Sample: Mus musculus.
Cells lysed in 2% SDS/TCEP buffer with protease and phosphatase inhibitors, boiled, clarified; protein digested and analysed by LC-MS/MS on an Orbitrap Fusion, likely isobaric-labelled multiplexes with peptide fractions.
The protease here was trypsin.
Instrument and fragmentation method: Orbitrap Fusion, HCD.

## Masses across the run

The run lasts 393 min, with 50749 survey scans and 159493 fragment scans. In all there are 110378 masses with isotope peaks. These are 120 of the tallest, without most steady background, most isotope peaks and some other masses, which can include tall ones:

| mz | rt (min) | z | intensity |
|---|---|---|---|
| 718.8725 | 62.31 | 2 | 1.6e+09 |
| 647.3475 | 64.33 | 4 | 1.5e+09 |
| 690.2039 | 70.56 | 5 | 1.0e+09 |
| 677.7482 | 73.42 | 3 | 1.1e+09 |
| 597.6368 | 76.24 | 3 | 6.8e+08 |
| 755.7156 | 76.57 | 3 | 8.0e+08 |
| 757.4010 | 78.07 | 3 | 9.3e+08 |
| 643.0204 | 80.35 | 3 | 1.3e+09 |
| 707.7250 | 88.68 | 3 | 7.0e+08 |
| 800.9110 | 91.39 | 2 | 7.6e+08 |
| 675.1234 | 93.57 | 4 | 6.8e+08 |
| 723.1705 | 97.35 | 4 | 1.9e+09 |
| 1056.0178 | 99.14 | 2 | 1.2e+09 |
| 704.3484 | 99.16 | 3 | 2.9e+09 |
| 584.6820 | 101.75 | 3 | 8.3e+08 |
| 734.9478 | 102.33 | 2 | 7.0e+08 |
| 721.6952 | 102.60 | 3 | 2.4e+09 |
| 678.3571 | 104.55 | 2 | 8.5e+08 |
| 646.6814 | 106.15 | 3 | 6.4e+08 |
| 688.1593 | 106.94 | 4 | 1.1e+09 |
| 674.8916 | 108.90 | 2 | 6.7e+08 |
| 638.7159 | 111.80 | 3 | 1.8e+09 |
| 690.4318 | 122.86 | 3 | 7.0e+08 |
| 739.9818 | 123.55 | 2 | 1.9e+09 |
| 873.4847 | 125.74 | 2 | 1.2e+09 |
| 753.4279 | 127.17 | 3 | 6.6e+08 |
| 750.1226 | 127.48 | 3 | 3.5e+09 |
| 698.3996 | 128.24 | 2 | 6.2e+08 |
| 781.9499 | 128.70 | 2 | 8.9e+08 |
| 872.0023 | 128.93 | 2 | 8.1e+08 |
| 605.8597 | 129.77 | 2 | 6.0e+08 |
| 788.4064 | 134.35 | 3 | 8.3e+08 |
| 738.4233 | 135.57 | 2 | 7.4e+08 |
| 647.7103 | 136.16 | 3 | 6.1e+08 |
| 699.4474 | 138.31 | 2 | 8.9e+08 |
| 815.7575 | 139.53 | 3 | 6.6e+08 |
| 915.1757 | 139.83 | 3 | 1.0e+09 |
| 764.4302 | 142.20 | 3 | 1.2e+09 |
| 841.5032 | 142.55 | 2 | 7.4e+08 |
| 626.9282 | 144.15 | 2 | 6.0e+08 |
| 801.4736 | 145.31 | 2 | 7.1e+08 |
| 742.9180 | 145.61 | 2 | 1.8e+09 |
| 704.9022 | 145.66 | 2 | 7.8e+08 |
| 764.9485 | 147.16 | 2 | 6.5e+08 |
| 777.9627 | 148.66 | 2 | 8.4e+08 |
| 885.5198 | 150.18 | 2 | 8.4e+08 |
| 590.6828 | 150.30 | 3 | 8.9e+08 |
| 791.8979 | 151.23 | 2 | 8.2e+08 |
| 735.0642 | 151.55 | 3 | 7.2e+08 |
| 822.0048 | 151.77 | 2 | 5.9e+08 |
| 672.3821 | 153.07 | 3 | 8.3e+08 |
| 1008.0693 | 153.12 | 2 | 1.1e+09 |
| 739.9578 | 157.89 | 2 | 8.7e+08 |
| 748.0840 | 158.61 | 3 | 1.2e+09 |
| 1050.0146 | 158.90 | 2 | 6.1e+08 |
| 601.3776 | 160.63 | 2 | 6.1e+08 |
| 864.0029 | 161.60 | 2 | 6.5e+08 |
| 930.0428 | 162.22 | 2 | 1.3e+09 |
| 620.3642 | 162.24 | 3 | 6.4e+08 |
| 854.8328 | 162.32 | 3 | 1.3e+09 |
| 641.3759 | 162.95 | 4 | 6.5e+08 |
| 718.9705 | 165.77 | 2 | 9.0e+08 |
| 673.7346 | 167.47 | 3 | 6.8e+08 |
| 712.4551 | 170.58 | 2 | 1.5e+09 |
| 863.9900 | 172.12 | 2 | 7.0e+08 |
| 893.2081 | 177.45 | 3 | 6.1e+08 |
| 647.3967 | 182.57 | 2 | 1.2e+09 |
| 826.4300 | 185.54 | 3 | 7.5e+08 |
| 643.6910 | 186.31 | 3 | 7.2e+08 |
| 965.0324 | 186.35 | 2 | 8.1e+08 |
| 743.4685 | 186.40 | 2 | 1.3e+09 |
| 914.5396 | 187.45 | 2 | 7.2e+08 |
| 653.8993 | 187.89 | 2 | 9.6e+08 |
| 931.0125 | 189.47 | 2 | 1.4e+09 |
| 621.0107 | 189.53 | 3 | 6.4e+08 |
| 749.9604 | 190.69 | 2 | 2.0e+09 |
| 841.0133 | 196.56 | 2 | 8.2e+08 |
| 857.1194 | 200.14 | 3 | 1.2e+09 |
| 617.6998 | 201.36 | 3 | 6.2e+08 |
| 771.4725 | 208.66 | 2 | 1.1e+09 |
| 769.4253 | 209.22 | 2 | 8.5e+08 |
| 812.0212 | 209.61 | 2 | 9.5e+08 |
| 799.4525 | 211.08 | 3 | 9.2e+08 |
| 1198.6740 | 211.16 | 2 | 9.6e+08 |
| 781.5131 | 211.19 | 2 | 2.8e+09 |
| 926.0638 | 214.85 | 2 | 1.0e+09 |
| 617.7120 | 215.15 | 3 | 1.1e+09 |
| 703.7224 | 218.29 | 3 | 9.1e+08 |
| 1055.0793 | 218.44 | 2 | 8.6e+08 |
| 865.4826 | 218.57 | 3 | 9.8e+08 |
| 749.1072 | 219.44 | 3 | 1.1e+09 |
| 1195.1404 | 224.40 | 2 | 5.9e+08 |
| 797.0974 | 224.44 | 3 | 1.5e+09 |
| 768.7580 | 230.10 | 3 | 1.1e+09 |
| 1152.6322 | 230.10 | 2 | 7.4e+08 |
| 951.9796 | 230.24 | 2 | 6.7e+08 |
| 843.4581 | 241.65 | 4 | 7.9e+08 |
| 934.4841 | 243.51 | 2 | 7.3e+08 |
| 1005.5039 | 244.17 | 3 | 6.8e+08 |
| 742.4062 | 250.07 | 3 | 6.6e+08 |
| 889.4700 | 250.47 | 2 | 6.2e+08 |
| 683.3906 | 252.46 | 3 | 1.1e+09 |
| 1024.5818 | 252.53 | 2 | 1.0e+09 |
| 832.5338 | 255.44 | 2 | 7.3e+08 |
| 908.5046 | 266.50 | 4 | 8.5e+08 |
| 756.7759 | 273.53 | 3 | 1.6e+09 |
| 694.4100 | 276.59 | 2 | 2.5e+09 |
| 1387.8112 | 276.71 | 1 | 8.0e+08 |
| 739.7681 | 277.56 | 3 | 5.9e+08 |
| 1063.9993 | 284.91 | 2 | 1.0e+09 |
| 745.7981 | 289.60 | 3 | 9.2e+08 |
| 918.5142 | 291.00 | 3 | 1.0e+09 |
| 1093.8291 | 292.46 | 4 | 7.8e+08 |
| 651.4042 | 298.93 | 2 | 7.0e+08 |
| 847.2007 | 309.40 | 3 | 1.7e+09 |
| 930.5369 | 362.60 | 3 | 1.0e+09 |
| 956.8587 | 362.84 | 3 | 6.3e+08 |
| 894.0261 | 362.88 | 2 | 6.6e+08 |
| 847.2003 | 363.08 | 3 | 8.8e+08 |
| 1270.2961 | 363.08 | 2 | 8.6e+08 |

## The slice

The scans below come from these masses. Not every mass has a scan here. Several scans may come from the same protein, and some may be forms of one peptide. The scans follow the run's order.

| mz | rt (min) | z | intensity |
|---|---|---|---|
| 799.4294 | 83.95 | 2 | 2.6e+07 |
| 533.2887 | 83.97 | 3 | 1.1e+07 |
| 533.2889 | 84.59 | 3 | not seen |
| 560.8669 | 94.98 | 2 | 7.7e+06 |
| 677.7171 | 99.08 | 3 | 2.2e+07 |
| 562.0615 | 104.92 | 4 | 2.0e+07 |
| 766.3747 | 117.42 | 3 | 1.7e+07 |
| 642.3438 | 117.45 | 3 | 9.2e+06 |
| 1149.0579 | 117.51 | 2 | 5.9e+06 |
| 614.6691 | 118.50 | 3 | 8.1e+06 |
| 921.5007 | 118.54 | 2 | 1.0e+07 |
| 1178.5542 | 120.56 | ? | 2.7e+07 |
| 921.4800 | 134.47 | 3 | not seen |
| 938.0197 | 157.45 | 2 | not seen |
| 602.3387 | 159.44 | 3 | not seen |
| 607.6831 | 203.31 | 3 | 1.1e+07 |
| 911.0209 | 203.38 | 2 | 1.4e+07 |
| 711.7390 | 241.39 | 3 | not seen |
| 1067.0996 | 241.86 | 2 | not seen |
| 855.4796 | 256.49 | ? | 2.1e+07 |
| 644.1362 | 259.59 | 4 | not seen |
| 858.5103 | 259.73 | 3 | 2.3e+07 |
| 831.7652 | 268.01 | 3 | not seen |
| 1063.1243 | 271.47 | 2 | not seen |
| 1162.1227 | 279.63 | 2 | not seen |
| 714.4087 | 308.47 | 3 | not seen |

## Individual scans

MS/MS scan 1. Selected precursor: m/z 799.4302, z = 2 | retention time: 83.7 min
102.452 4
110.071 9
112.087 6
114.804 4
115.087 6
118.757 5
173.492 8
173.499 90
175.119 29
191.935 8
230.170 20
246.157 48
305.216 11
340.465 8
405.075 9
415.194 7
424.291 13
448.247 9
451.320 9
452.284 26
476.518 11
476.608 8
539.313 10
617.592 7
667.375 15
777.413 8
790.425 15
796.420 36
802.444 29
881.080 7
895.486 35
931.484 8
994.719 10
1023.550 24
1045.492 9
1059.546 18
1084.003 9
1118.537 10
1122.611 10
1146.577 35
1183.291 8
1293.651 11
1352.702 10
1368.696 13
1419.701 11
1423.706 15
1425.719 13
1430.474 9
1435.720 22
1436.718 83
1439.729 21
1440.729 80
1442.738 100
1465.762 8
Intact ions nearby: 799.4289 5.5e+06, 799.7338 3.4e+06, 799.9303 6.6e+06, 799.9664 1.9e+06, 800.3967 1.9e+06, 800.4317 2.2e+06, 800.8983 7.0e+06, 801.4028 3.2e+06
Fragment assignments: 175.119 y1; 246.157 y2; 802.444 y7; 931.484 y8; 1059.546 y9; 1146.577 y10; 452.284 b1; 539.313 b2; 667.375 b3; 796.420 b4; 895.486 b5; 1023.550 b6; 1122.611 b7; 1352.702 b9; 424.291 a1; 790.425 prec-H2O 2+; 112.087 imm R-NH3; 305.216 intact tag
Proposed peptide: (+304.21)-FSQEVQVTEAR, 99%

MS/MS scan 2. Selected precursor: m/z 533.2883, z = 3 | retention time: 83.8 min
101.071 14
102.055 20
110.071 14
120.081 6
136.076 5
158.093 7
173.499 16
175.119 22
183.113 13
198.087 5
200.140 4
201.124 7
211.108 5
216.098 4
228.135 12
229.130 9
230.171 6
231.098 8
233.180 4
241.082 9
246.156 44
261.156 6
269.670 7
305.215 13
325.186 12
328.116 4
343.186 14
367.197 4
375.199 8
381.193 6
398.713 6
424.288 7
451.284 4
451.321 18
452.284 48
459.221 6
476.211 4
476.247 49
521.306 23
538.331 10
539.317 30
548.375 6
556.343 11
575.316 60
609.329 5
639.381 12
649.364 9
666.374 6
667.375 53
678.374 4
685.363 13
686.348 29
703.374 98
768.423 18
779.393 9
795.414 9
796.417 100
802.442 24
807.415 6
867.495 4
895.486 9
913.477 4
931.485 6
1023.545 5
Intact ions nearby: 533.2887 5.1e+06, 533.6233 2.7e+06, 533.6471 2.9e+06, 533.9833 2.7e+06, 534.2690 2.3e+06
Same neutral mass as scan 1, at another charge and at about the same time. Recurring here: scan 1's b3, b4, b5, b6, y1, y2, y7 and y8.
Fragment assignments: 175.119 y1; 246.156 y2; 375.199 y3; 476.247 y4; 575.316 y5; 703.374 y6; 802.442 y7; 931.485 y8; 452.284 b1; 539.317 b2; 667.375 b3; 796.417 b4; 895.486 b5; 1023.545 b6; 158.093 y1-NH3; 229.130 y2-NH3; 459.221 y4-NH3; 685.363 y6-H2O; 686.348 y6-NH3; 343.186 y6-H2O 2+; 913.477 y8-H2O; 521.306 b2-H2O; 649.364 b3-H2O; 779.393 b4-NH3; 424.288 a1; 639.381 a3; 768.423 a4; 867.495 a5; 183.113 int(VT-H2O); 198.087 int(SQ-H2O); 200.140 int(VQ-CO); 201.124 int(VT); 216.098 int(SQ); 228.135 int(VQ); 231.098 int(TE); 101.071 imm Q; 102.055 imm E; 120.081 imm F; 305.215 intact tag
Proposed peptide: (+304.21)-FSQEVQVTEAR, 99%

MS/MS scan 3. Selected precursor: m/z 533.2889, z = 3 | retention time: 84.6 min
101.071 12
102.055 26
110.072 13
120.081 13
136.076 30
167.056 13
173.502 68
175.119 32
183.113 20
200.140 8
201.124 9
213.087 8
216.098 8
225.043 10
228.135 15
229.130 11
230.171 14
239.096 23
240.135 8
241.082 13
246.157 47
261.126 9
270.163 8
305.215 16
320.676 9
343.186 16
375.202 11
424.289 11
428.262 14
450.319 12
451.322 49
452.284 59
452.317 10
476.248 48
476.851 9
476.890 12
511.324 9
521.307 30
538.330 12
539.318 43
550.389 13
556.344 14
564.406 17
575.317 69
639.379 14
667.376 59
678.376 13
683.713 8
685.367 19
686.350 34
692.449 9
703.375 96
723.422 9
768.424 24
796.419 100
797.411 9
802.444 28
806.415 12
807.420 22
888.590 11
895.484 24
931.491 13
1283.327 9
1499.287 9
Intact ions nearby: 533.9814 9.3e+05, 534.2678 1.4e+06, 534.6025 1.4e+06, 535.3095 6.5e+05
The same neutral mass as scan 1, at another charge. The peaks in common include that scan's b2, b3, b4, b5, y1, y2, y7 and y8.
Fragment assignments: 175.119 y1; 246.157 y2; 375.202 y3; 476.248 y4; 575.317 y5; 703.375 y6; 802.444 y7; 931.491 y8; 452.284 b1; 539.318 b2; 667.376 b3; 796.419 b4; 895.484 b5; 229.130 y2-NH3; 685.367 y6-H2O; 686.350 y6-NH3; 343.186 y6-H2O 2+; 521.307 b2-H2O; 424.289 a1; 511.324 a2; 639.379 a3; 768.424 a4; 183.113 int(VT-H2O); 200.140 int(VQ-CO); 201.124 int(VT); 216.098 int(SQ); 228.135 int(VQ); 101.071 imm Q; 102.055 imm E; 120.081 imm F; 305.215 intact tag
Proposed peptide: (+304.21)-FSQEVQVTEAR, 99%

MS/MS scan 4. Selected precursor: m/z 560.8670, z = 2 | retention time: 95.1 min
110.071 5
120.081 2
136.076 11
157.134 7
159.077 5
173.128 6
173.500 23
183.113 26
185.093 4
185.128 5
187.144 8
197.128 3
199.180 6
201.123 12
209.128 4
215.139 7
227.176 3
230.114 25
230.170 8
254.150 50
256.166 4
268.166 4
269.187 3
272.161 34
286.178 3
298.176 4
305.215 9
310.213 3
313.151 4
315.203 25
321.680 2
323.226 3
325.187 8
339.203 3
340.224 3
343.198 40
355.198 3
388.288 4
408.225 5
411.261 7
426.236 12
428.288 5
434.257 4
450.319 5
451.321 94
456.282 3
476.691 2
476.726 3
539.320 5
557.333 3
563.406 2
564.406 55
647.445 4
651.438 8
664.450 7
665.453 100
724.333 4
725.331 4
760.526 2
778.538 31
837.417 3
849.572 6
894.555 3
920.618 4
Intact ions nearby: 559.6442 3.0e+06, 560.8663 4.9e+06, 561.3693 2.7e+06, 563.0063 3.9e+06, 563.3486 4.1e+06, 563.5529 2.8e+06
Fragment assignments: 451.321 y1; 564.406 y2; 665.453 y3; 778.538 y4; 849.572 y5; 920.618 y6; 201.123 b2; 272.161 b3; 343.198 b4; 456.282 b5; 557.333 b6; 647.445 y3-H2O; 760.526 y4-H2O; 183.113 b2-H2O; 254.150 b3-H2O; 325.187 b4-H2O; 539.320 b6-H2O; 173.128 a2; 315.203 a4; 428.288 a5; 157.134 int(AI-CO); 159.077 int(SA); 185.128 int(AI); 187.144 int(IT-CO); 197.128 int(IT-H2O); 215.139 int(IT); 230.114 int(SAA); 256.166 int(AAI); 268.166 int(AIT-H2O); 286.178 int(AIT); 305.215 intact tag
Proposed peptide: LSAAITLK(+304.21), 99%

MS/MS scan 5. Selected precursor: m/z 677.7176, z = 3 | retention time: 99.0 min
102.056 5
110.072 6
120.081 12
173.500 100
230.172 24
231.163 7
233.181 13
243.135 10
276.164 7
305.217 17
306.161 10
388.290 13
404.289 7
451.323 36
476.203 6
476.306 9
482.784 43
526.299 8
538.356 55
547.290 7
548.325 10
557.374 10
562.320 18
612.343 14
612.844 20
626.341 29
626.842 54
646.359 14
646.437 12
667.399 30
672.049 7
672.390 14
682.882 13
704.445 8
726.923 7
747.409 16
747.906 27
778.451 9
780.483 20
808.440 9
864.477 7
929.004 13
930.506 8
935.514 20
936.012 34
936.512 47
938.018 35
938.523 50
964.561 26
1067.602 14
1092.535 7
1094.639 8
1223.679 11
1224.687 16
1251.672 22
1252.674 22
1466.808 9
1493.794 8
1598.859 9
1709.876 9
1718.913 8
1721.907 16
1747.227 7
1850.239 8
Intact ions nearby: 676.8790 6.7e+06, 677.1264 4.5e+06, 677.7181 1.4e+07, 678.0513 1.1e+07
Fragment assignments: 451.323 y1; 538.356 y2; 667.399 y3; 780.483 y4; 1067.602 y7; 231.163 b1 2+; 964.561 b5; 482.784 b5 2+; 526.299 b6 2+; 1251.672 b8; 626.341 b8 2+; 682.882 b9 2+; 1493.794 b10; 747.409 b10 2+; 557.374 b2-NH3; 704.445 b3-NH3; 1223.679 a8; 672.049 prec-NH3 3+; 102.056 imm E; 120.081 imm F; 305.217 intact tag; 747.906 b10 2+ 13C; 1224.687 a8 13C; 1252.674 b8 13C
Proposed peptide: (+304.21)-RIFQDSAELESK(+304.21), 99%

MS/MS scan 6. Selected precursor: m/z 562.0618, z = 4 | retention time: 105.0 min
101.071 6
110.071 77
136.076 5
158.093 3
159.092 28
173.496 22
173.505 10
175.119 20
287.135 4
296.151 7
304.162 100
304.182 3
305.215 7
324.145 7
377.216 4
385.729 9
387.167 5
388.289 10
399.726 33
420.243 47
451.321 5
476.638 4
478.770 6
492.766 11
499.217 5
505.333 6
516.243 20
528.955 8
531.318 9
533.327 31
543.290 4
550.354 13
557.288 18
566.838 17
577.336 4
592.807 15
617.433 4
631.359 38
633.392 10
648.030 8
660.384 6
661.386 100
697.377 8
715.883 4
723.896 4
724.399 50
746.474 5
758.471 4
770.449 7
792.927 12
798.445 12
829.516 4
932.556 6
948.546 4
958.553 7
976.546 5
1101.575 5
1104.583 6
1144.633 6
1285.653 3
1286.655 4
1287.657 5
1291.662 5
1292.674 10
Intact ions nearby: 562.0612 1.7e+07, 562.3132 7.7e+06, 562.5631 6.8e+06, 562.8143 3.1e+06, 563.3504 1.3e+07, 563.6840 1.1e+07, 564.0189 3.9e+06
Fragment assignments: 175.119 y1; 304.162 y2; 516.243 y4; 948.546 y5; 531.318 y6 2+; 566.838 y7 2+; 631.359 y8 2+; 724.399 y9 2+; 792.927 y10 2+; 528.955 y10 3+; 420.243 b1; 533.327 b2; 661.386 b3; 798.445 b4; 399.726 b4 2+; 492.766 b5 2+; 557.288 b6 2+; 592.807 b7 2+; 577.336 b9 3+; 648.030 b11 3+; 158.093 y1-NH3; 287.135 y2-NH3; 499.217 y4-NH3; 715.883 y9-NH3 2+; 505.333 a2; 633.392 a3; 770.449 a4; 296.151 int(HW-CO); 324.145 int(HW); 387.167 int(WEA); 617.433 int(ALK(+304.21)); 746.474 int(EALK(+304.21)); 758.471 int(LK(+304.21)PD); 101.071 imm Q; 110.071 imm H; 159.092 imm W; 305.215 intact tag
Proposed peptide: (+304.21)-DIQHWEALK(+304.21)PDER, 99%

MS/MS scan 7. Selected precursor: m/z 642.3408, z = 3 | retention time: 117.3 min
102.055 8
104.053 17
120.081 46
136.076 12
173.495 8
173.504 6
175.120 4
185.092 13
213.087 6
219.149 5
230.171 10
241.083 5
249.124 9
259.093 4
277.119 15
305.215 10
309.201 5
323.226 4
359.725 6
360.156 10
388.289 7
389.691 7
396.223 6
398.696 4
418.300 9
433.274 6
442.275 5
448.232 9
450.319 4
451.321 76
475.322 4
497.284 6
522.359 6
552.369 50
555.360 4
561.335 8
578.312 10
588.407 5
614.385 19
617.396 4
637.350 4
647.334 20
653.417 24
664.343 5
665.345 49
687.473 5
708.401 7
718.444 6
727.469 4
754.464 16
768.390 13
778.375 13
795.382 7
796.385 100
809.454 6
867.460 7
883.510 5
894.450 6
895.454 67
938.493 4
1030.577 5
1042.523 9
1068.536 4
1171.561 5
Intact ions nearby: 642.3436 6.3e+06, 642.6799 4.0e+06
Fragment assignments: 451.321 y1; 552.369 y2; 653.417 y3; 754.464 y4; 883.510 y5; 1030.577 y6; 578.312 b3; 665.345 b4; 796.385 b5; 895.454 b6; 1042.523 b7; 1171.561 b8; 647.334 b4-H2O; 778.375 b5-H2O; 637.350 a4; 768.390 a5; 867.460 a6; 249.124 int(FE-CO); 277.119 int(FE); 102.055 imm E; 104.053 imm M; 120.081 imm F; 305.215 intact tag
Proposed peptide: (+304.21)-GSESMVFETTTK(+304.21), 90%

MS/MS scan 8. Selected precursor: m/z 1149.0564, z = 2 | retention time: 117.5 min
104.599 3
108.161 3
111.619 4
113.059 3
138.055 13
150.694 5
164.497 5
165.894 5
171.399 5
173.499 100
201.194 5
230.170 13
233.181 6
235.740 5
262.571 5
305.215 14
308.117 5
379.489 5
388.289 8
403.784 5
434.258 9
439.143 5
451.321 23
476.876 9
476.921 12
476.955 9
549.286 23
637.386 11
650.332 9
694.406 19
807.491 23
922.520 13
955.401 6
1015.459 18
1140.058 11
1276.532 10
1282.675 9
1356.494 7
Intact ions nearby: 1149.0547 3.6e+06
Fragment assignments: 451.321 y1; 637.386 y3; 694.406 y4; 807.491 y5; 922.520 y6; 1282.675 y9; 434.258 b1; 549.286 b2; 650.332 b3; 1015.459 b6; 1276.532 b8; 1140.058 prec-H2O 2+; 305.215 intact tag
Proposed peptide: (+304.21)-EDTYSDTC(+57.02)VDLGGEK(+304.21), 99%

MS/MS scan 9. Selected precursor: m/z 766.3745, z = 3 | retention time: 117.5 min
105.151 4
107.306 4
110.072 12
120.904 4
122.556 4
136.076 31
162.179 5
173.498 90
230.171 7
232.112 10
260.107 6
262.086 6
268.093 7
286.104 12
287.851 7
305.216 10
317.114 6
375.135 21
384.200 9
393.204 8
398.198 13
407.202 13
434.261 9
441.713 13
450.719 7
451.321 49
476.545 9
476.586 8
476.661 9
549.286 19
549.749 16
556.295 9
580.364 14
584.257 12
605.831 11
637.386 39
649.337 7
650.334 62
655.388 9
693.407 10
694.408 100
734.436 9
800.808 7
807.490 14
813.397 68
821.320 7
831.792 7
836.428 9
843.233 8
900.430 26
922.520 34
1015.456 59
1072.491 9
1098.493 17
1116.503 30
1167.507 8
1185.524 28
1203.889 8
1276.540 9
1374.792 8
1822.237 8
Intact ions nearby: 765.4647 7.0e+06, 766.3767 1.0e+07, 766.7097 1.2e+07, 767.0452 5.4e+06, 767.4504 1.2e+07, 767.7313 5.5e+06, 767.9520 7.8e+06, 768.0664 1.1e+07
Same neutral mass as scan 8, at another charge and at about the same time. Shared peaks include that scan's b3, b6, b8, y1, y3, y4, y5 and y6.
Fragment assignments: 451.321 y1; 580.364 y2; 637.386 y3; 694.408 y4; 807.490 y5; 922.520 y6; 434.261 b1; 549.286 b2; 650.334 b3; 813.397 b4; 900.430 b5; 1015.456 b6; 1116.503 b7; 1276.540 b8; 1098.493 b7-H2O; 232.112 int(C(+57.02)V-CO); 260.107 int(C(+57.02)V); 262.086 int(TC(+57.02)); 375.135 int(C(+57.02)VD); 136.076 imm Y; 305.216 intact tag
Proposed peptide: (+304.21)-EDTYSDTC(+57.02)VDLGGEK(+304.21), 99%

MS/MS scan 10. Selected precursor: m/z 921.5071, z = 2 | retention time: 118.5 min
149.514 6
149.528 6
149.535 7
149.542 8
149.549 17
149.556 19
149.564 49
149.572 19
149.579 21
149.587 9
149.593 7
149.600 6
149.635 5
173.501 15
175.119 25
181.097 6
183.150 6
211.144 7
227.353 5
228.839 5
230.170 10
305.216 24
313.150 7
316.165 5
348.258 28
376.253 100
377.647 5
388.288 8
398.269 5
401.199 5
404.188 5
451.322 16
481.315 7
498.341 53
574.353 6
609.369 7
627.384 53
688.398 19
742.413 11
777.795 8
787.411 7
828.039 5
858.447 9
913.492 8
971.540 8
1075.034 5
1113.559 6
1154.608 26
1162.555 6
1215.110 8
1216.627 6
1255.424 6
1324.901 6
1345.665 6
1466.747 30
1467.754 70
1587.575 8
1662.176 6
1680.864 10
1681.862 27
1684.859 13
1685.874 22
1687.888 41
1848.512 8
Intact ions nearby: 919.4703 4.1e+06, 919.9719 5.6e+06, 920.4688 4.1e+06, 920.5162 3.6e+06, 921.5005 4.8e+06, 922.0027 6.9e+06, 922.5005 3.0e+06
Fragment assignments: 175.119 y1; 498.341 y4; 627.384 y5; 742.413 y6; 1154.608 y10; 1466.747 y13; 376.253 b1; 574.353 b3; 688.398 b4; 481.315 y4-NH3; 609.369 y5-H2O; 348.258 a1; 313.150 int(PTN); 305.216 intact tag
Proposed peptide: (+304.21)-APTNPSVEDEPLLR, 90%

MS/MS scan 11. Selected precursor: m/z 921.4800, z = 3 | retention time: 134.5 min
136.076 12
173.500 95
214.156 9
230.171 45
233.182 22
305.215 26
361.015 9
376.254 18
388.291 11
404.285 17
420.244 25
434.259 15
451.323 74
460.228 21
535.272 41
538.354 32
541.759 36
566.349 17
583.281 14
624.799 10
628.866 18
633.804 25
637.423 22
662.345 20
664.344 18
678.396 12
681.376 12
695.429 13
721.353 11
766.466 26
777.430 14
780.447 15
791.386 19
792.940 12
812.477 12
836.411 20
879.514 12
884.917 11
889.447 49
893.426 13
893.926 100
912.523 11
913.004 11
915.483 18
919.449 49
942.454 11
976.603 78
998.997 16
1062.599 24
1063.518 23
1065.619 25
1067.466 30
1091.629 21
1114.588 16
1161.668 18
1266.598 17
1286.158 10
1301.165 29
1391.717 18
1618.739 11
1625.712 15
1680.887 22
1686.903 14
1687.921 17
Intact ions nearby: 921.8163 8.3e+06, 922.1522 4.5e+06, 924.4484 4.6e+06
Fragment assignments: 451.323 y1; 538.354 y2; 637.423 y3; 766.466 y4; 976.603 y6; 1091.629 y7; 1114.588 y15 2+; 420.244 b1; 535.272 b2; 721.353 b3; 1067.466 b7; 836.411 b10 2+; 893.926 b11 2+; 942.454 b12 2+; 998.997 b13 2+; 1063.518 b14 2+; 884.917 b11-H2O 2+; 915.483 prec-H2O 3+; 305.215 intact tag
Proposed peptide: (+304.21)-DDWSGSDGK(+304.21)DDPIEVSK(+304.21), 99%
Probable co-eluting peptide: (+304.21)-AC(+57.02)QLSVVVDDK(+304.21) [z=2] - 566.349 y2; 664.344 b3; 681.376 y3; 777.430 b4; 780.447 y4; 879.514 y5; 1062.599 b7; 1065.619 y7; 1161.668 b8; 1391.717 b10

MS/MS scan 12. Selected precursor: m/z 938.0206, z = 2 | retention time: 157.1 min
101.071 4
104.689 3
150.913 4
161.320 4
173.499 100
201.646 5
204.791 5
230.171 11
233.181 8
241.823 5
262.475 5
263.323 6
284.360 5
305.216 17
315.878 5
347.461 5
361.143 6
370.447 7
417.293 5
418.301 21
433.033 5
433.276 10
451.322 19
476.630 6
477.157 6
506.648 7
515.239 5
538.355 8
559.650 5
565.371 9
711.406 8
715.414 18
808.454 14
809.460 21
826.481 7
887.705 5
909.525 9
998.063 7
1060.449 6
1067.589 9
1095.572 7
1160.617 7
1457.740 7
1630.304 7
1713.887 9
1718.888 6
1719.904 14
Compared with scan 5, this peptide measures about 156.10 Da lighter. The peaks in common include that scan's y1, y2 and y7. Moved by the same mass: scan 5's b5 to 808.454 (b4 here), b8 to 1095.572 (b7 here).
Fragment assignments: 451.322 y1; 538.355 y2; 909.525 y5; 1067.589 y7; 1457.740 y10; 418.301 b1; 565.371 b2; 808.454 b4; 1095.572 b7; 101.071 imm Q; 305.216 intact tag
Proposed peptide: (+304.21)-IFQDSAELESK(+304.21), 99%

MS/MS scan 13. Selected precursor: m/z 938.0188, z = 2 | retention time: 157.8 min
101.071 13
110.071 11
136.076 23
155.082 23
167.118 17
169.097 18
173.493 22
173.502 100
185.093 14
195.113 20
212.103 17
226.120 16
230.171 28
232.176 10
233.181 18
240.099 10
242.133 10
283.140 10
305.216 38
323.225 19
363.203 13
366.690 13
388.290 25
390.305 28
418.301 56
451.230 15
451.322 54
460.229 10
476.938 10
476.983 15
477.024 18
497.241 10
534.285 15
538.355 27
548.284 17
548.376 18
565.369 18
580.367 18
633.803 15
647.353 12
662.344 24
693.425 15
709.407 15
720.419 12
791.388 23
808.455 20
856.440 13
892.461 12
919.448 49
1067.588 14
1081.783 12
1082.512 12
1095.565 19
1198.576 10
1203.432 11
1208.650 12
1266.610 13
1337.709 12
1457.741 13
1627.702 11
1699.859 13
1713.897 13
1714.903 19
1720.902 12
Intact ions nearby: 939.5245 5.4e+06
Same precursor as scan 12. The peaks in common include scan 12's b1, b2, b4, b7, y1, y2, y7 and y10.
Fragment assignments: 451.322 y1; 538.355 y2; 1067.588 y7; 1457.741 y10; 418.301 b1; 565.369 b2; 693.425 b3; 808.455 b4; 1095.565 b7; 1208.650 b8; 1337.709 b9; 390.305 a1; 101.071 imm Q; 305.216 intact tag
Proposed peptide: (+304.21)-IFQDSAELESK(+304.21), 99%

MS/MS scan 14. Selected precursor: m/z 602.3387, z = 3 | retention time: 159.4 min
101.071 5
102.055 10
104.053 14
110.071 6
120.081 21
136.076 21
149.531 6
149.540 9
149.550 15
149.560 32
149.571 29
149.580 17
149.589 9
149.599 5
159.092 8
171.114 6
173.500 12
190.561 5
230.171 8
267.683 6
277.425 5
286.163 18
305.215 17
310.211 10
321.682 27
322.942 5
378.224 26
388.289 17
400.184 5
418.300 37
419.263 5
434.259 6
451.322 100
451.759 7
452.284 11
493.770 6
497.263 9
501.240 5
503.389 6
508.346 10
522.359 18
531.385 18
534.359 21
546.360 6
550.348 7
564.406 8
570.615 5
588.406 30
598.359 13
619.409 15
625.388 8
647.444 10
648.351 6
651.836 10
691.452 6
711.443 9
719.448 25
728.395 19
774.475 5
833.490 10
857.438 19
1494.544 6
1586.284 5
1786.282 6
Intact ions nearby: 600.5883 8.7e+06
Fragment assignments: 451.322 y1; 598.359 y2; 711.443 y3; 418.300 b1; 531.385 b2; 588.406 b3; 719.448 b4; 833.490 b5; 534.359 y2-CH4SO; 647.444 y3-CH4SO; 503.389 a2; 691.452 a4; 104.053 imm M; 305.215 intact tag
Proposed peptide: (+304.21)-LIGMNC(+57.02)TLM(+15.99)K(+304.21), 99%

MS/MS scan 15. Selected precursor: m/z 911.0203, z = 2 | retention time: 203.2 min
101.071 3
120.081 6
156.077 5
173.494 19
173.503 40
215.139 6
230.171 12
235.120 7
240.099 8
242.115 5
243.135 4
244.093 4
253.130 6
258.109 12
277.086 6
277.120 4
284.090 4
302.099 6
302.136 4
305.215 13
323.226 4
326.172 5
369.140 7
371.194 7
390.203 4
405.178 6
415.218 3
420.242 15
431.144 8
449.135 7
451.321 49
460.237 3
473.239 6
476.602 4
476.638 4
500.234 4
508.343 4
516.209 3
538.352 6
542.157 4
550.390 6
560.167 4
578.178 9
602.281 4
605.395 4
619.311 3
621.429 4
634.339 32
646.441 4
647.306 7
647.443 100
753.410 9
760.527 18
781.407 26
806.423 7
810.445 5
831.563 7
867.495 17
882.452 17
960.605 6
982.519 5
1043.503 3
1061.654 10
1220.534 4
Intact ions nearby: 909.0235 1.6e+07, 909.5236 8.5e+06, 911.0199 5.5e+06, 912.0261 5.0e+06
Fragment assignments: 451.321 y1; 550.390 y2; 647.443 y3; 760.527 y4; 831.563 y5; 960.605 y6; 1061.654 y7; 243.135 b2; 371.194 b3; 500.234 b4; 647.306 b5; 1043.503 b9-H2O; 215.139 a2; 619.311 a5; 302.136 int(TEA); 390.203 int(EFL); 405.178 int(QEF); 415.218 int(LTEA); 101.071 imm Q; 120.081 imm F; 305.215 intact tag
Proposed peptide: IEQEFLTEALPVK(+304.21), 99%

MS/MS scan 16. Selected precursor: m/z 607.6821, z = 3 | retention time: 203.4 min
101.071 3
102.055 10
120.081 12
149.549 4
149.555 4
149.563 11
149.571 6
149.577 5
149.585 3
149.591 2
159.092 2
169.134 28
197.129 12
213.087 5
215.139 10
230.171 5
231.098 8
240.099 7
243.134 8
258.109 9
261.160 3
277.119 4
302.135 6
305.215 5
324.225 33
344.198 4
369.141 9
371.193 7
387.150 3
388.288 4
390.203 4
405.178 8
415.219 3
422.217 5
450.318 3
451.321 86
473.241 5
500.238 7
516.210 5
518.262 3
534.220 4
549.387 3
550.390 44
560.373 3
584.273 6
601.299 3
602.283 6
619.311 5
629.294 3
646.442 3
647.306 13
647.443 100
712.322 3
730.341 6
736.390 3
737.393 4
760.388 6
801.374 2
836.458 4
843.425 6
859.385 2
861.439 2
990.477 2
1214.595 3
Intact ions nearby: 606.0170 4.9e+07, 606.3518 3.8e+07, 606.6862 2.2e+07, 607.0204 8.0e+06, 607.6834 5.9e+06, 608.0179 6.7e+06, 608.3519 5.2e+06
The same neutral mass as scan 15, at another charge and at about the same time. The peaks in common include scan 15's b2, b3, b4, b5, y1, y2 and y3.
Fragment assignments: 451.321 y1; 550.390 y2; 647.443 y3; 324.225 y3 2+; 243.134 b2; 371.193 b3; 500.238 b4; 647.306 b5; 760.388 b6; 861.439 b7; 990.477 b8; 629.294 b5-H2O; 843.425 b7-H2O; 215.139 a2; 619.311 a5; 169.134 int(PV-CO); 197.129 int(PV); 213.087 int(TE-H2O); 231.098 int(TE); 240.099 int(EQ-H2O); 258.109 int(EQ); 261.160 int(FL); 277.119 int(EF); 302.135 int(TEA); 369.141 int(EQE-H2O); 387.150 int(EQE); 390.203 int(EFL); 405.178 int(QEF); 415.219 int(LTEA); 518.262 int(QEFL); 534.220 int(EQEF); 101.071 imm Q; 102.055 imm E; 120.081 imm F; 305.215 intact tag
Proposed peptide: IEQEFLTEALPVK(+304.21), 99%

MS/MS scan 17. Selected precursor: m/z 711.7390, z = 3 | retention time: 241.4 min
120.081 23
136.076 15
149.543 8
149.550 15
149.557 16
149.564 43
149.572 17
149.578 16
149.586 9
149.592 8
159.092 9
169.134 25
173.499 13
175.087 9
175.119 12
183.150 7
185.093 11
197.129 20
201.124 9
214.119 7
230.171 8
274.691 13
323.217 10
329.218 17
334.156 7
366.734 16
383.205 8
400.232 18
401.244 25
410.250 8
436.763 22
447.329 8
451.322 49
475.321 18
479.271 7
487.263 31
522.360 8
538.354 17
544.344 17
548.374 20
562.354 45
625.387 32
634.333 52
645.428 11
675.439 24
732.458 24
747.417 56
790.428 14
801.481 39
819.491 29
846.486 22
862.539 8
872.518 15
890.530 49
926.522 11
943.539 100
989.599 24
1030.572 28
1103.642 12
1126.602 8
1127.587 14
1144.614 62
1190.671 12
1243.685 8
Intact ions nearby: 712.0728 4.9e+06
Fragment assignments: 175.119 y1; 400.232 y4; 487.263 y5; 634.333 y6; 747.417 y7; 846.486 y8; 943.539 y9; 1030.572 y10; 1144.614 y11; 1243.685 y12; 475.321 b2; 562.354 b3; 675.439 b4; 732.458 b5; 819.491 b6; 890.530 b7; 989.599 b8; 1103.642 b9; 1190.671 b10; 383.205 y4-NH3; 1126.602 y11-H2O; 1127.587 y11-NH3; 544.344 b3-H2O; 801.481 b6-H2O; 872.518 b7-H2O; 447.329 a2; 862.539 a7; 169.134 int(PV-CO); 185.093 int(SP); 197.129 int(PV); 201.124 int(LS); 214.119 int(VN); 120.081 imm F
Proposed peptide: (+304.21)-GLSLGSAVNSPVLFSPAGR, 99%

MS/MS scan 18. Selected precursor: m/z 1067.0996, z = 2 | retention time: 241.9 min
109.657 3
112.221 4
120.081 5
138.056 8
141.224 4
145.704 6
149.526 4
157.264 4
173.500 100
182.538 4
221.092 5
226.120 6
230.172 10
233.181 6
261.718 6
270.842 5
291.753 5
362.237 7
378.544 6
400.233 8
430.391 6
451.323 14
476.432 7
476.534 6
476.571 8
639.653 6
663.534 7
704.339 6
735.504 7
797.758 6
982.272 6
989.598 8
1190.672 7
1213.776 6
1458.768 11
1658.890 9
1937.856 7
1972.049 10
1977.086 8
The same neutral mass as scan 17, at another charge and at about the same time. Shared peaks include scan 17's b8, b10 and y4.
Fragment assignments: 400.233 y4; 1458.768 y15; 1658.890 y17; 362.237 b1; 989.598 b8; 1190.672 b10; 120.081 imm F
Proposed peptide: (+304.21)-GLSLGSAVNSPVLFSPAGR, 90%

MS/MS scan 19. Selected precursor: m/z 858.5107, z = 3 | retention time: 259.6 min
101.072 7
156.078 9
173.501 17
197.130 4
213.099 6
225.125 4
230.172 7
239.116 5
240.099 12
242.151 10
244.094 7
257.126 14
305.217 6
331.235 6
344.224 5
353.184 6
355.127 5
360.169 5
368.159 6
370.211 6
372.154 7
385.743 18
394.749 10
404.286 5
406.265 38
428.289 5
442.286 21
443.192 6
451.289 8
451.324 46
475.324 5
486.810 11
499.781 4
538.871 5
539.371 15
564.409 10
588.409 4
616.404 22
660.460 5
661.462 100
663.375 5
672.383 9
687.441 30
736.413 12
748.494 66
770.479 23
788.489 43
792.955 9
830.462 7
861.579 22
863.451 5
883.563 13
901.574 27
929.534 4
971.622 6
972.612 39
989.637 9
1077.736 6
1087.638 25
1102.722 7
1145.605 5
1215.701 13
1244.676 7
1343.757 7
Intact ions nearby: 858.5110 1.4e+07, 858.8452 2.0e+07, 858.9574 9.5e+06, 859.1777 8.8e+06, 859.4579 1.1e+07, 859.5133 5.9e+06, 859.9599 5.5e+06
Fragment assignments: 451.324 y1; 564.409 y2; 661.462 y3; 331.235 y3 2+; 748.494 y4; 861.579 y5; 989.637 y6; 1102.722 y7; 406.265 b1; 616.404 b3; 687.441 b4; 788.489 b5; 901.574 b6; 972.612 b7; 1087.638 b8; 1215.701 b9; 1343.757 b10; 971.622 y6-H2O; 486.810 y6-NH3 2+; 792.955 y11-NH3 2+; 770.479 b5-H2O; 883.563 b6-H2O; 475.324 a2; 588.409 a3; 242.151 int(QL); 244.094 int(DQ); 257.126 int(QQ); 370.211 int(QQL); 372.154 int(DQQ); 443.192 int(ADQQ); 101.072 imm Q; 305.217 intact tag
Proposed peptide: (+304.21)-TPLATIADQQQLQLSPLK(+304.21), 99%

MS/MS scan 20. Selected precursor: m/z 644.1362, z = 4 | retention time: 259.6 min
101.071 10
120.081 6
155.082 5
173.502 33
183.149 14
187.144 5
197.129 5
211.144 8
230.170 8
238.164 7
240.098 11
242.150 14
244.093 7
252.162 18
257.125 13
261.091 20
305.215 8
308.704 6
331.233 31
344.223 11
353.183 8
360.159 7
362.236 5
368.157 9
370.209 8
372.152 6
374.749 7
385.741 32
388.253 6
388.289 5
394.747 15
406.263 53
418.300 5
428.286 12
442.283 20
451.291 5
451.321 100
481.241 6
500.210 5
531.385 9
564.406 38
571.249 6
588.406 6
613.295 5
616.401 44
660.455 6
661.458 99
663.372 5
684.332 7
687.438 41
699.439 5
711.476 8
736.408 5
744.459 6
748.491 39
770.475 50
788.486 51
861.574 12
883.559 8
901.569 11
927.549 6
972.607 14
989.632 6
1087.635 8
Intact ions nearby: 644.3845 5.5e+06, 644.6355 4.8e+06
The same neutral mass as scan 19, at another charge and at about the same time. Shared peaks include that scan's b8, y1, y2, y3, y3 2+, y4, y5 and y6.
Fragment assignments: 451.321 y1; 564.406 y2; 661.458 y3; 331.233 y3 2+; 748.491 y4; 374.749 y4 2+; 861.574 y5; 989.632 y6; 406.263 b1; 616.401 b3; 687.438 b4; 788.486 b5; 901.569 b6; 972.607 b7; 1087.635 b8; 770.475 b5-H2O; 883.559 b6-H2O; 588.406 a3; 183.149 int(PL-CO); 211.144 int(PL); 242.150 int(QL); 244.093 int(DQ); 257.125 int(QQ); 370.209 int(QQL); 372.152 int(DQQ); 500.210 int(DQQQ); 101.071 imm Q; 305.215 intact tag
Proposed peptide: (+304.21)-TPLATIADQQQLQLSPLK(+304.21), 99%

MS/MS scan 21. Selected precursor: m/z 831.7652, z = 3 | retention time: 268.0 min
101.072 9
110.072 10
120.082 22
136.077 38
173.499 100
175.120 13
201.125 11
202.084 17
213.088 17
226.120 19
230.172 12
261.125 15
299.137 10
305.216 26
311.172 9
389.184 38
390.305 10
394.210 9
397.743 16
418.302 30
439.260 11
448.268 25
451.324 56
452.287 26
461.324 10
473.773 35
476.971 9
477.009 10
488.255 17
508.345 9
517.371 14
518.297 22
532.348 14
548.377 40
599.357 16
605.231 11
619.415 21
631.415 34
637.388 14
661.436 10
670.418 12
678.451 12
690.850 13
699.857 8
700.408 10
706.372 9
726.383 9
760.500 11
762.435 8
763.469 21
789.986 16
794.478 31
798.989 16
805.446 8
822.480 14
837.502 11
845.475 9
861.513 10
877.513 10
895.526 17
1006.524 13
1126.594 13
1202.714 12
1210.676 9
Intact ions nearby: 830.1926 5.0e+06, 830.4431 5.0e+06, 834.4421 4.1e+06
Fragment assignments: 451.324 y1; 508.345 y2; 637.388 y3; 837.502 y5; 1006.524 b6; 120.082 imm F; 305.216 intact tag
Proposed peptide: (+304.21)-VENPFDFM(+15.99)ENISLEGK(+304.21), 90%

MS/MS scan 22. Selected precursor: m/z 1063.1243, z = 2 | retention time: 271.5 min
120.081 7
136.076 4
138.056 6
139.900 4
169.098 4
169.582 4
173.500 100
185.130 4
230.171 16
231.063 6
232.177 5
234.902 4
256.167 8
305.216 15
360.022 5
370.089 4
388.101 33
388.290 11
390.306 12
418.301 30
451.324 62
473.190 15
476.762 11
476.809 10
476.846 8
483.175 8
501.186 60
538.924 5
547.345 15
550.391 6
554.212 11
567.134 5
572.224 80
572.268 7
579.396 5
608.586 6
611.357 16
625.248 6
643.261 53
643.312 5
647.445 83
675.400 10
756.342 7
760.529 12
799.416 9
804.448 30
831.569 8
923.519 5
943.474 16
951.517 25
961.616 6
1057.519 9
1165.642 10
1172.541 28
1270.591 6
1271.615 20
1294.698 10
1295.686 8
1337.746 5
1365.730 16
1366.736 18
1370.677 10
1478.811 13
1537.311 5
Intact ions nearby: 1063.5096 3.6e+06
Compared with scan 15, this peptide measures about 304.21 Da heavier. Shared peaks include that scan's y1, y2, y3, y4 and y5. Moved by the same mass: scan 15's b2 to 547.345, b3 to 675.400, b4 to 804.448, b5 to 951.517.
Fragment assignments: 451.324 y1; 550.391 y2; 647.445 y3; 760.529 y4; 831.569 y5; 418.301 b1; 547.345 b2; 675.400 b3; 804.448 b4; 951.517 b5; 1165.642 b7; 1294.698 b8; 1365.730 b9; 1478.811 b10; 390.306 a1; 923.519 a5; 120.081 imm F; 305.216 intact tag; 1366.736 b9 13C
Proposed peptide: (+304.21)-IEQEFLTEALPVK(+304.21), 99%

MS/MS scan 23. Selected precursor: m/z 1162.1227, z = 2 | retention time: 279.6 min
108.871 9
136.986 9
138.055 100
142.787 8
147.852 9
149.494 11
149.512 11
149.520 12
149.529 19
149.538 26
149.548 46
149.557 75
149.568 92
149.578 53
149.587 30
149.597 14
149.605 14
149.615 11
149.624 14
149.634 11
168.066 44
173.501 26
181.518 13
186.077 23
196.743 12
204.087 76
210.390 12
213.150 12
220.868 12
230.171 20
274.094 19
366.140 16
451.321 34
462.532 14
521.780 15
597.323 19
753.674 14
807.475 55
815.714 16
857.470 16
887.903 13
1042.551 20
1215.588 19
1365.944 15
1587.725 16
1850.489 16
Fragment assignments: 451.321 y1; 807.475 y4; 597.323 b2; 857.470 b4; 1042.551 b6
Proposed peptide: (+304.21)-EYLFNAIETMPC(+57.02)VK(+304.21), 90%

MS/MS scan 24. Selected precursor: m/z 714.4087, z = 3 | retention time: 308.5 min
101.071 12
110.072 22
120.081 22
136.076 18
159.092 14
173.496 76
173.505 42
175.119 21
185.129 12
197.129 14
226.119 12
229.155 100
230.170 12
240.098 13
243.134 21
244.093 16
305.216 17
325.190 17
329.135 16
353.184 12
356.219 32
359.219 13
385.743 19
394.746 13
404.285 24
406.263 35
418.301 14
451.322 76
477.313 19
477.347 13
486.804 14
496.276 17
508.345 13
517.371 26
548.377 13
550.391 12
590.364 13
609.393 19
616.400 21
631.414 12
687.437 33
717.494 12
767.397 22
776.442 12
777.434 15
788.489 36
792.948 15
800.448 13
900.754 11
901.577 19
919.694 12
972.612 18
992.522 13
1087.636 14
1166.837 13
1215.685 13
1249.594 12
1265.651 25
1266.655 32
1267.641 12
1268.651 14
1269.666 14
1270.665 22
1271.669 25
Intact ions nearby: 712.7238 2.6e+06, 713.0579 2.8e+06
Relative to scan 19, the neutral mass is about 432.31 Da lighter. Recurring here: that scan's b1, b3, b4, b5, b6, b7, b8 and b9. Moved by the same mass: that scan's y3 to 229.155 (y2 here).
Fragment assignments: 229.155 y2; 406.263 b1; 616.400 b3; 687.437 b4; 788.489 b5; 901.577 b6; 972.612 b7; 1087.636 b8; 1215.685 b9; 101.071 imm Q; 305.216 intact tag
Proposed peptide: (+304.21)-TPLATIADQQQLQLSPL, 99%

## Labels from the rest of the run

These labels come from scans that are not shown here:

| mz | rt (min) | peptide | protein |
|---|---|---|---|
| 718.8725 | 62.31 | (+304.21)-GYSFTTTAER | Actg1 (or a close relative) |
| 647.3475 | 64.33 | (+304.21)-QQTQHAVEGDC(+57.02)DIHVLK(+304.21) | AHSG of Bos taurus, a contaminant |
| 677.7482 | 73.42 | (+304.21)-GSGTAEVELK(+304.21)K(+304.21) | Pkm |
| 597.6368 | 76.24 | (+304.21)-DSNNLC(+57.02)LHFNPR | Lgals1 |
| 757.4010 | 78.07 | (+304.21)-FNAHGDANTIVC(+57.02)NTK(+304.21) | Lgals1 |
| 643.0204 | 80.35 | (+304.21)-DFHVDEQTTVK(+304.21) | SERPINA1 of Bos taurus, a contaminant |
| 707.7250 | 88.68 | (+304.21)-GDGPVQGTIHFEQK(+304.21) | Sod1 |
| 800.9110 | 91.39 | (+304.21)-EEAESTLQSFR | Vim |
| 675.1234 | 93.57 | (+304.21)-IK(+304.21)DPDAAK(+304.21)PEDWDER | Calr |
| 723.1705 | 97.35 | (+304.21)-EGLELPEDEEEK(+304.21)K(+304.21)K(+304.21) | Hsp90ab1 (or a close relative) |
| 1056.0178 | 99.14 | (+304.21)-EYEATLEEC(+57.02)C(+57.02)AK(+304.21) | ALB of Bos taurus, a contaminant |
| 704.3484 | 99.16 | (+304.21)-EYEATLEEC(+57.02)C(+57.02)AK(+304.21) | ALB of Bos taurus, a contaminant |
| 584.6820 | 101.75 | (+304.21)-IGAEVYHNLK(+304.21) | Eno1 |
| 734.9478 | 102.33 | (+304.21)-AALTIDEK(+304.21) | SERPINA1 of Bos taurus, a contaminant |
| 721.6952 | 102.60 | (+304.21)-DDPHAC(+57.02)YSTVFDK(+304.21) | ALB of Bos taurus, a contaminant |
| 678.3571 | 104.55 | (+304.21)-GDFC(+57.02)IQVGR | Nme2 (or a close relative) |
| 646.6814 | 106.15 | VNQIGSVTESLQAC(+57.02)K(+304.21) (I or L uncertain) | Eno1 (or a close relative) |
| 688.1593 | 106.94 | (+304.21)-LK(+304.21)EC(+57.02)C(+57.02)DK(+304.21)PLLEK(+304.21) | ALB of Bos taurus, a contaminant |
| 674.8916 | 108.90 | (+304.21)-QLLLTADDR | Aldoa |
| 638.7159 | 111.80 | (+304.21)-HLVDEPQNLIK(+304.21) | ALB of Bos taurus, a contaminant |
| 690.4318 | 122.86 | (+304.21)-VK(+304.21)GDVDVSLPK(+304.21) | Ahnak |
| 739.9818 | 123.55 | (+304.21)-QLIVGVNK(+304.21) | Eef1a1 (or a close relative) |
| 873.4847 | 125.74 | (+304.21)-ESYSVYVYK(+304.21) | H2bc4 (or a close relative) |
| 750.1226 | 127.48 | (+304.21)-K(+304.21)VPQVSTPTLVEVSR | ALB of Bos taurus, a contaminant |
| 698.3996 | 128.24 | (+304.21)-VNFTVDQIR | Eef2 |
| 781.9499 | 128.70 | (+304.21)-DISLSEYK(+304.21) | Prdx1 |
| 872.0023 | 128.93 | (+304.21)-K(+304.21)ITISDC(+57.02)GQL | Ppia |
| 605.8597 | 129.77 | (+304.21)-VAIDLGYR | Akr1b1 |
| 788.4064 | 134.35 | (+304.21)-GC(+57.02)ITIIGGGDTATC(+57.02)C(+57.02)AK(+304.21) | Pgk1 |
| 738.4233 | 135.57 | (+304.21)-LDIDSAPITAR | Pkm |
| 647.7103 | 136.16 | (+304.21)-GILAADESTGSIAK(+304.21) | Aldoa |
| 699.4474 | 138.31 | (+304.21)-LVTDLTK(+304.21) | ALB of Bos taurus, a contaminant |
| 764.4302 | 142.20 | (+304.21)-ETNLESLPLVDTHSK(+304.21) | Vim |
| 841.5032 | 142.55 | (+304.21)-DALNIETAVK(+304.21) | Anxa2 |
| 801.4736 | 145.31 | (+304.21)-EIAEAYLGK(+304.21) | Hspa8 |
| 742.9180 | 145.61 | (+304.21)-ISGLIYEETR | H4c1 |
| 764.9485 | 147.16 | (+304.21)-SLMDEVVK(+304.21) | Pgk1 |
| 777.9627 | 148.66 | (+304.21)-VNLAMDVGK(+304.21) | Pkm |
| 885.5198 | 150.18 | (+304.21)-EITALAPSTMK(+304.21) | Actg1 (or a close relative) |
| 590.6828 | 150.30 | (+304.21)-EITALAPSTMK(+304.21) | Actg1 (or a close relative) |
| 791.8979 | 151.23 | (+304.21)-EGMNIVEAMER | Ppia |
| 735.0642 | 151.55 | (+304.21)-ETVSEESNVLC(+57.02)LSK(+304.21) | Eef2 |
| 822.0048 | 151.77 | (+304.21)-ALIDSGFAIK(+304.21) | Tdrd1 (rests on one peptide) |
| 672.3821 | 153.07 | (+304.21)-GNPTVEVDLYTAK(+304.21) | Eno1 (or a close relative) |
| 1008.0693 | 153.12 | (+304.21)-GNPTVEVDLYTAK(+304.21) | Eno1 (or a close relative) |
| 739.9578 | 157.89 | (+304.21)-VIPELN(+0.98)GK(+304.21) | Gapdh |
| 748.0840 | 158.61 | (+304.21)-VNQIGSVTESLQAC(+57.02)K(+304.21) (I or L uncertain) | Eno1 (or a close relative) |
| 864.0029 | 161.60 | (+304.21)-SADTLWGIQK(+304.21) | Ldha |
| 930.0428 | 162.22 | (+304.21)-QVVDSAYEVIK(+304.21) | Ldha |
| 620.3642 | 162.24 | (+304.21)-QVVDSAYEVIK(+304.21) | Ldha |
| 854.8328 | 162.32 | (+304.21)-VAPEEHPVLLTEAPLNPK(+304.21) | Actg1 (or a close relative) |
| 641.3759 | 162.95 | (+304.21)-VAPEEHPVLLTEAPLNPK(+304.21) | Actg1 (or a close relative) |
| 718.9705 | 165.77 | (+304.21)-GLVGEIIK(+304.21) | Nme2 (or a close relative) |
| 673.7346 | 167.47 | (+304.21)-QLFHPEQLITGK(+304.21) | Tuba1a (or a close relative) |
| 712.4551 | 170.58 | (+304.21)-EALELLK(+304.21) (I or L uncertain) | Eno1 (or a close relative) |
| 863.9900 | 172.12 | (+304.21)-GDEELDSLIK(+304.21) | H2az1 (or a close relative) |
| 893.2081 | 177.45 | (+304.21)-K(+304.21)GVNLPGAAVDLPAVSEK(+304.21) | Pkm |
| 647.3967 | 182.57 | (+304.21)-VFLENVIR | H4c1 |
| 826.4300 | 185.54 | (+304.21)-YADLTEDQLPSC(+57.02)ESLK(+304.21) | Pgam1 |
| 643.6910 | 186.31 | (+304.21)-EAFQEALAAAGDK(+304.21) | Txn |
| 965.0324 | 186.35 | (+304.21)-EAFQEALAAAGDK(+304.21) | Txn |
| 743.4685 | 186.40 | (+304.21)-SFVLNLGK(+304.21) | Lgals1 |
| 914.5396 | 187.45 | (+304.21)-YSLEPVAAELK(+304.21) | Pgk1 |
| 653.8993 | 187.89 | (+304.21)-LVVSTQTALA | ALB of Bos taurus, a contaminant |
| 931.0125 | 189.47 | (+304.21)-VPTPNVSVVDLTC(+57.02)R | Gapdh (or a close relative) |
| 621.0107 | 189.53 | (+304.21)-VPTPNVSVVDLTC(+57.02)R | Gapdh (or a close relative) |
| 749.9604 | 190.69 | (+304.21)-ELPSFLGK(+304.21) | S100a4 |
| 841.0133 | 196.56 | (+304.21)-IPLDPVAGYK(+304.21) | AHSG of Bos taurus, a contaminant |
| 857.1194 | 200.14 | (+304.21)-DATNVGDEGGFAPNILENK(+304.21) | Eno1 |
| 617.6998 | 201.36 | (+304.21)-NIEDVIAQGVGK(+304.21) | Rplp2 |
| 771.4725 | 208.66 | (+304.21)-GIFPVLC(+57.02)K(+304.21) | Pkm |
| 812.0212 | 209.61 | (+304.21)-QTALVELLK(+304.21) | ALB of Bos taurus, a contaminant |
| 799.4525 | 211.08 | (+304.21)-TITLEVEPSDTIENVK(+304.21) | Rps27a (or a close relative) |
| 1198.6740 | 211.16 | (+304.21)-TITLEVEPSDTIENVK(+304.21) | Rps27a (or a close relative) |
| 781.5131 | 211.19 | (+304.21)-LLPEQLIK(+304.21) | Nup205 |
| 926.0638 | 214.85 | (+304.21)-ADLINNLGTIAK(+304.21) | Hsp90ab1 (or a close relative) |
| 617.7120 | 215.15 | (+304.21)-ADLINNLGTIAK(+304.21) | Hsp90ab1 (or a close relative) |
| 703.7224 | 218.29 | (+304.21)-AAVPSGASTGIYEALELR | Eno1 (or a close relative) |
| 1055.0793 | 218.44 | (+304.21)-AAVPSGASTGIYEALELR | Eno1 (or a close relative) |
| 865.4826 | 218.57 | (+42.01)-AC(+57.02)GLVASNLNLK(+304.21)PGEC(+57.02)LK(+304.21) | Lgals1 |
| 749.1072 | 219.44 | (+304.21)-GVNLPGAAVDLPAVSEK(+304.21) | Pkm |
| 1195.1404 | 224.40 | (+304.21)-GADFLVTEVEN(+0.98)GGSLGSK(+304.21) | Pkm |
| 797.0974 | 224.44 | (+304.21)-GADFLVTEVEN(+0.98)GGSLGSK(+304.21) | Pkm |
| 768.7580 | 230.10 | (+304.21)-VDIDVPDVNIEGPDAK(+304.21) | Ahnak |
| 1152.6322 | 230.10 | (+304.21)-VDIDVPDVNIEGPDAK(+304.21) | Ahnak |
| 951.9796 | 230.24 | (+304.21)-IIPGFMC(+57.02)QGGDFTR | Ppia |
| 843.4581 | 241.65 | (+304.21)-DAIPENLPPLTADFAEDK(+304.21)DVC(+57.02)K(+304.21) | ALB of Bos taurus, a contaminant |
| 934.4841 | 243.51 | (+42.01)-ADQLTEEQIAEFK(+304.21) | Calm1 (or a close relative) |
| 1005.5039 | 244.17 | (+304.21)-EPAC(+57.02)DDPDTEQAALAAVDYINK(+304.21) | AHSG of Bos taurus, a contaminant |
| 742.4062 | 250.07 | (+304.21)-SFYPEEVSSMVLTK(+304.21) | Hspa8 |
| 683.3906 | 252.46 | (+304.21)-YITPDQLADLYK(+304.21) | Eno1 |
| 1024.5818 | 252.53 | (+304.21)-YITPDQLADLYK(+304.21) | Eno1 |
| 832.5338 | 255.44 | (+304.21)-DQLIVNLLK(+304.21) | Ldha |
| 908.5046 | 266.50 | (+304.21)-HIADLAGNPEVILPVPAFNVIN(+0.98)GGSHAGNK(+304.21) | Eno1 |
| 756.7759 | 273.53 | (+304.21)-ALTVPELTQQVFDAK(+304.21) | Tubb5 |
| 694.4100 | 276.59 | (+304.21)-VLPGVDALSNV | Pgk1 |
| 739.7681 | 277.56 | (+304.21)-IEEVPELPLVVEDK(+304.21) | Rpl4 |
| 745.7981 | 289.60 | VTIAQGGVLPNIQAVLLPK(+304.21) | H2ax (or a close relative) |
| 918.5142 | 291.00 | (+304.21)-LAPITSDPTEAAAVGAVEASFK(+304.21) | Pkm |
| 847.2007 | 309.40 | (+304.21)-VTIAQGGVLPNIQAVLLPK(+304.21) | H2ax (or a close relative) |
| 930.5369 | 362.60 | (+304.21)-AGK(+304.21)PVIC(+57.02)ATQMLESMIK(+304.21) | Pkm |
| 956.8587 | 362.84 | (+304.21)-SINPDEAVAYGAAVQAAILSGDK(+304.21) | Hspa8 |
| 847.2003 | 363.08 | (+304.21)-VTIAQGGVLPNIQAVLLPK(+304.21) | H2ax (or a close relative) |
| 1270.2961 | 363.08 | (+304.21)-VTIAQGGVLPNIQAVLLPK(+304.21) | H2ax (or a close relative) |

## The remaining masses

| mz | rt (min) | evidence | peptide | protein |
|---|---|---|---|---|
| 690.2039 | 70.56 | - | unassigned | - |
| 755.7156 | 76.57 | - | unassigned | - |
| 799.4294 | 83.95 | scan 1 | (+304.21)-FSQEVQVTEAR | Rrm2 |
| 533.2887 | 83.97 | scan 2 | (+304.21)-FSQEVQVTEAR | Rrm2 |
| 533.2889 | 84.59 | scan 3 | (+304.21)-FSQEVQVTEAR | Rrm2 |
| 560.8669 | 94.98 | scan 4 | LSAAITLK(+304.21) | Nup133 |
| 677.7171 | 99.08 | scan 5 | (+304.21)-RIFQDSAELESK(+304.21) | Rrm2 |
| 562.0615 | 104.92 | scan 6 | (+304.21)-DIQHWEALK(+304.21)PDER | Rrm2 |
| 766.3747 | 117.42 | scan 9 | (+304.21)-EDTYSDTC(+57.02)VDLGGEK(+304.21) | Nup133 |
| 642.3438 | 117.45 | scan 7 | (+304.21)-GSESMVFETTTK(+304.21) | Nup133 |
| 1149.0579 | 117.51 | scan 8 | (+304.21)-EDTYSDTC(+57.02)VDLGGEK(+304.21) | Nup133 |
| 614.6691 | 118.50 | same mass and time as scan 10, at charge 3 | (+304.21)-APTNPSVEDEPLLR | Rrm2 |
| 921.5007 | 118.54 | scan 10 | (+304.21)-APTNPSVEDEPLLR | Rrm2 |
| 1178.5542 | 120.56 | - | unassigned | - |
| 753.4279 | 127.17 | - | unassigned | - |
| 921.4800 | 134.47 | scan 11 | (+304.21)-DDWSGSDGK(+304.21)DDPIEVSK(+304.21) | Nup133 |
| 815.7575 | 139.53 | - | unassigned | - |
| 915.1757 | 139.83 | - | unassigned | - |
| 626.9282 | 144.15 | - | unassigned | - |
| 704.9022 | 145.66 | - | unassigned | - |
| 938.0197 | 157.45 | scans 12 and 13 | (+304.21)-IFQDSAELESK(+304.21) | Rrm2 |
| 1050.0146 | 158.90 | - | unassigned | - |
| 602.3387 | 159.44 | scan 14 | (+304.21)-LIGMNC(+57.02)TLM(+15.99)K(+304.21) | Rrm2 |
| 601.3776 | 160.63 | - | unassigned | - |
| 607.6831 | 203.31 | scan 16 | IEQEFLTEALPVK(+304.21) | Rrm2 |
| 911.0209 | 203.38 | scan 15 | IEQEFLTEALPVK(+304.21) | Rrm2 |
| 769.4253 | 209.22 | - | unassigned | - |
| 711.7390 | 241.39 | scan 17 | (+304.21)-GLSLGSAVNSPVLFSPAGR | Nup133 |
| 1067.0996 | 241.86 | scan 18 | (+304.21)-GLSLGSAVNSPVLFSPAGR | Nup133 |
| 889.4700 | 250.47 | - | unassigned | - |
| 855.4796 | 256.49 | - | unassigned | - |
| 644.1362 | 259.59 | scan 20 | (+304.21)-TPLATIADQQQLQLSPLK(+304.21) | Rrm2 |
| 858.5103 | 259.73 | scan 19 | (+304.21)-TPLATIADQQQLQLSPLK(+304.21) | Rrm2 |
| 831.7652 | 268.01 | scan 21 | (+304.21)-VENPFDFM(+15.99)ENISLEGK(+304.21) | Rrm2 |
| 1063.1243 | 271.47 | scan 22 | (+304.21)-IEQEFLTEALPVK(+304.21) | Rrm2 |
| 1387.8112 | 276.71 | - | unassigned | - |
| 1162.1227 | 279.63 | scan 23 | (+304.21)-EYLFNAIETMPC(+57.02)VK(+304.21) | Rrm2 |
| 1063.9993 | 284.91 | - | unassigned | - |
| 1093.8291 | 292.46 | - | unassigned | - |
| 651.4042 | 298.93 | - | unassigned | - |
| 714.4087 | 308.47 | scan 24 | (+304.21)-TPLATIADQQQLQLSPL | Rrm2 |
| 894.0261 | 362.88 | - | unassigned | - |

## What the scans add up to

- Scans 1, 2, 3, 5, 6, 10, 12, 13, 14, 15, 16, 19, 20, 21, 22, 23 and 24: 11 peptides of Ribonucleoside-diphosphate reductase subunit M2 (Rrm2, P11157). These scans cover residues 6-23, 50-75, 113-125, 150-160, 192-205, 300-322 and 344-359 of its 390 residues.
- Scans 4, 7, 8, 9, 11, 17 and 18: 5 peptides of Nuclear pore complex protein Nup133 (Nup133, Q8R0G9). These scans cover residues 35-53, 192-206, 497-508, 646-653 and 1080-1096 of its 1155 residues.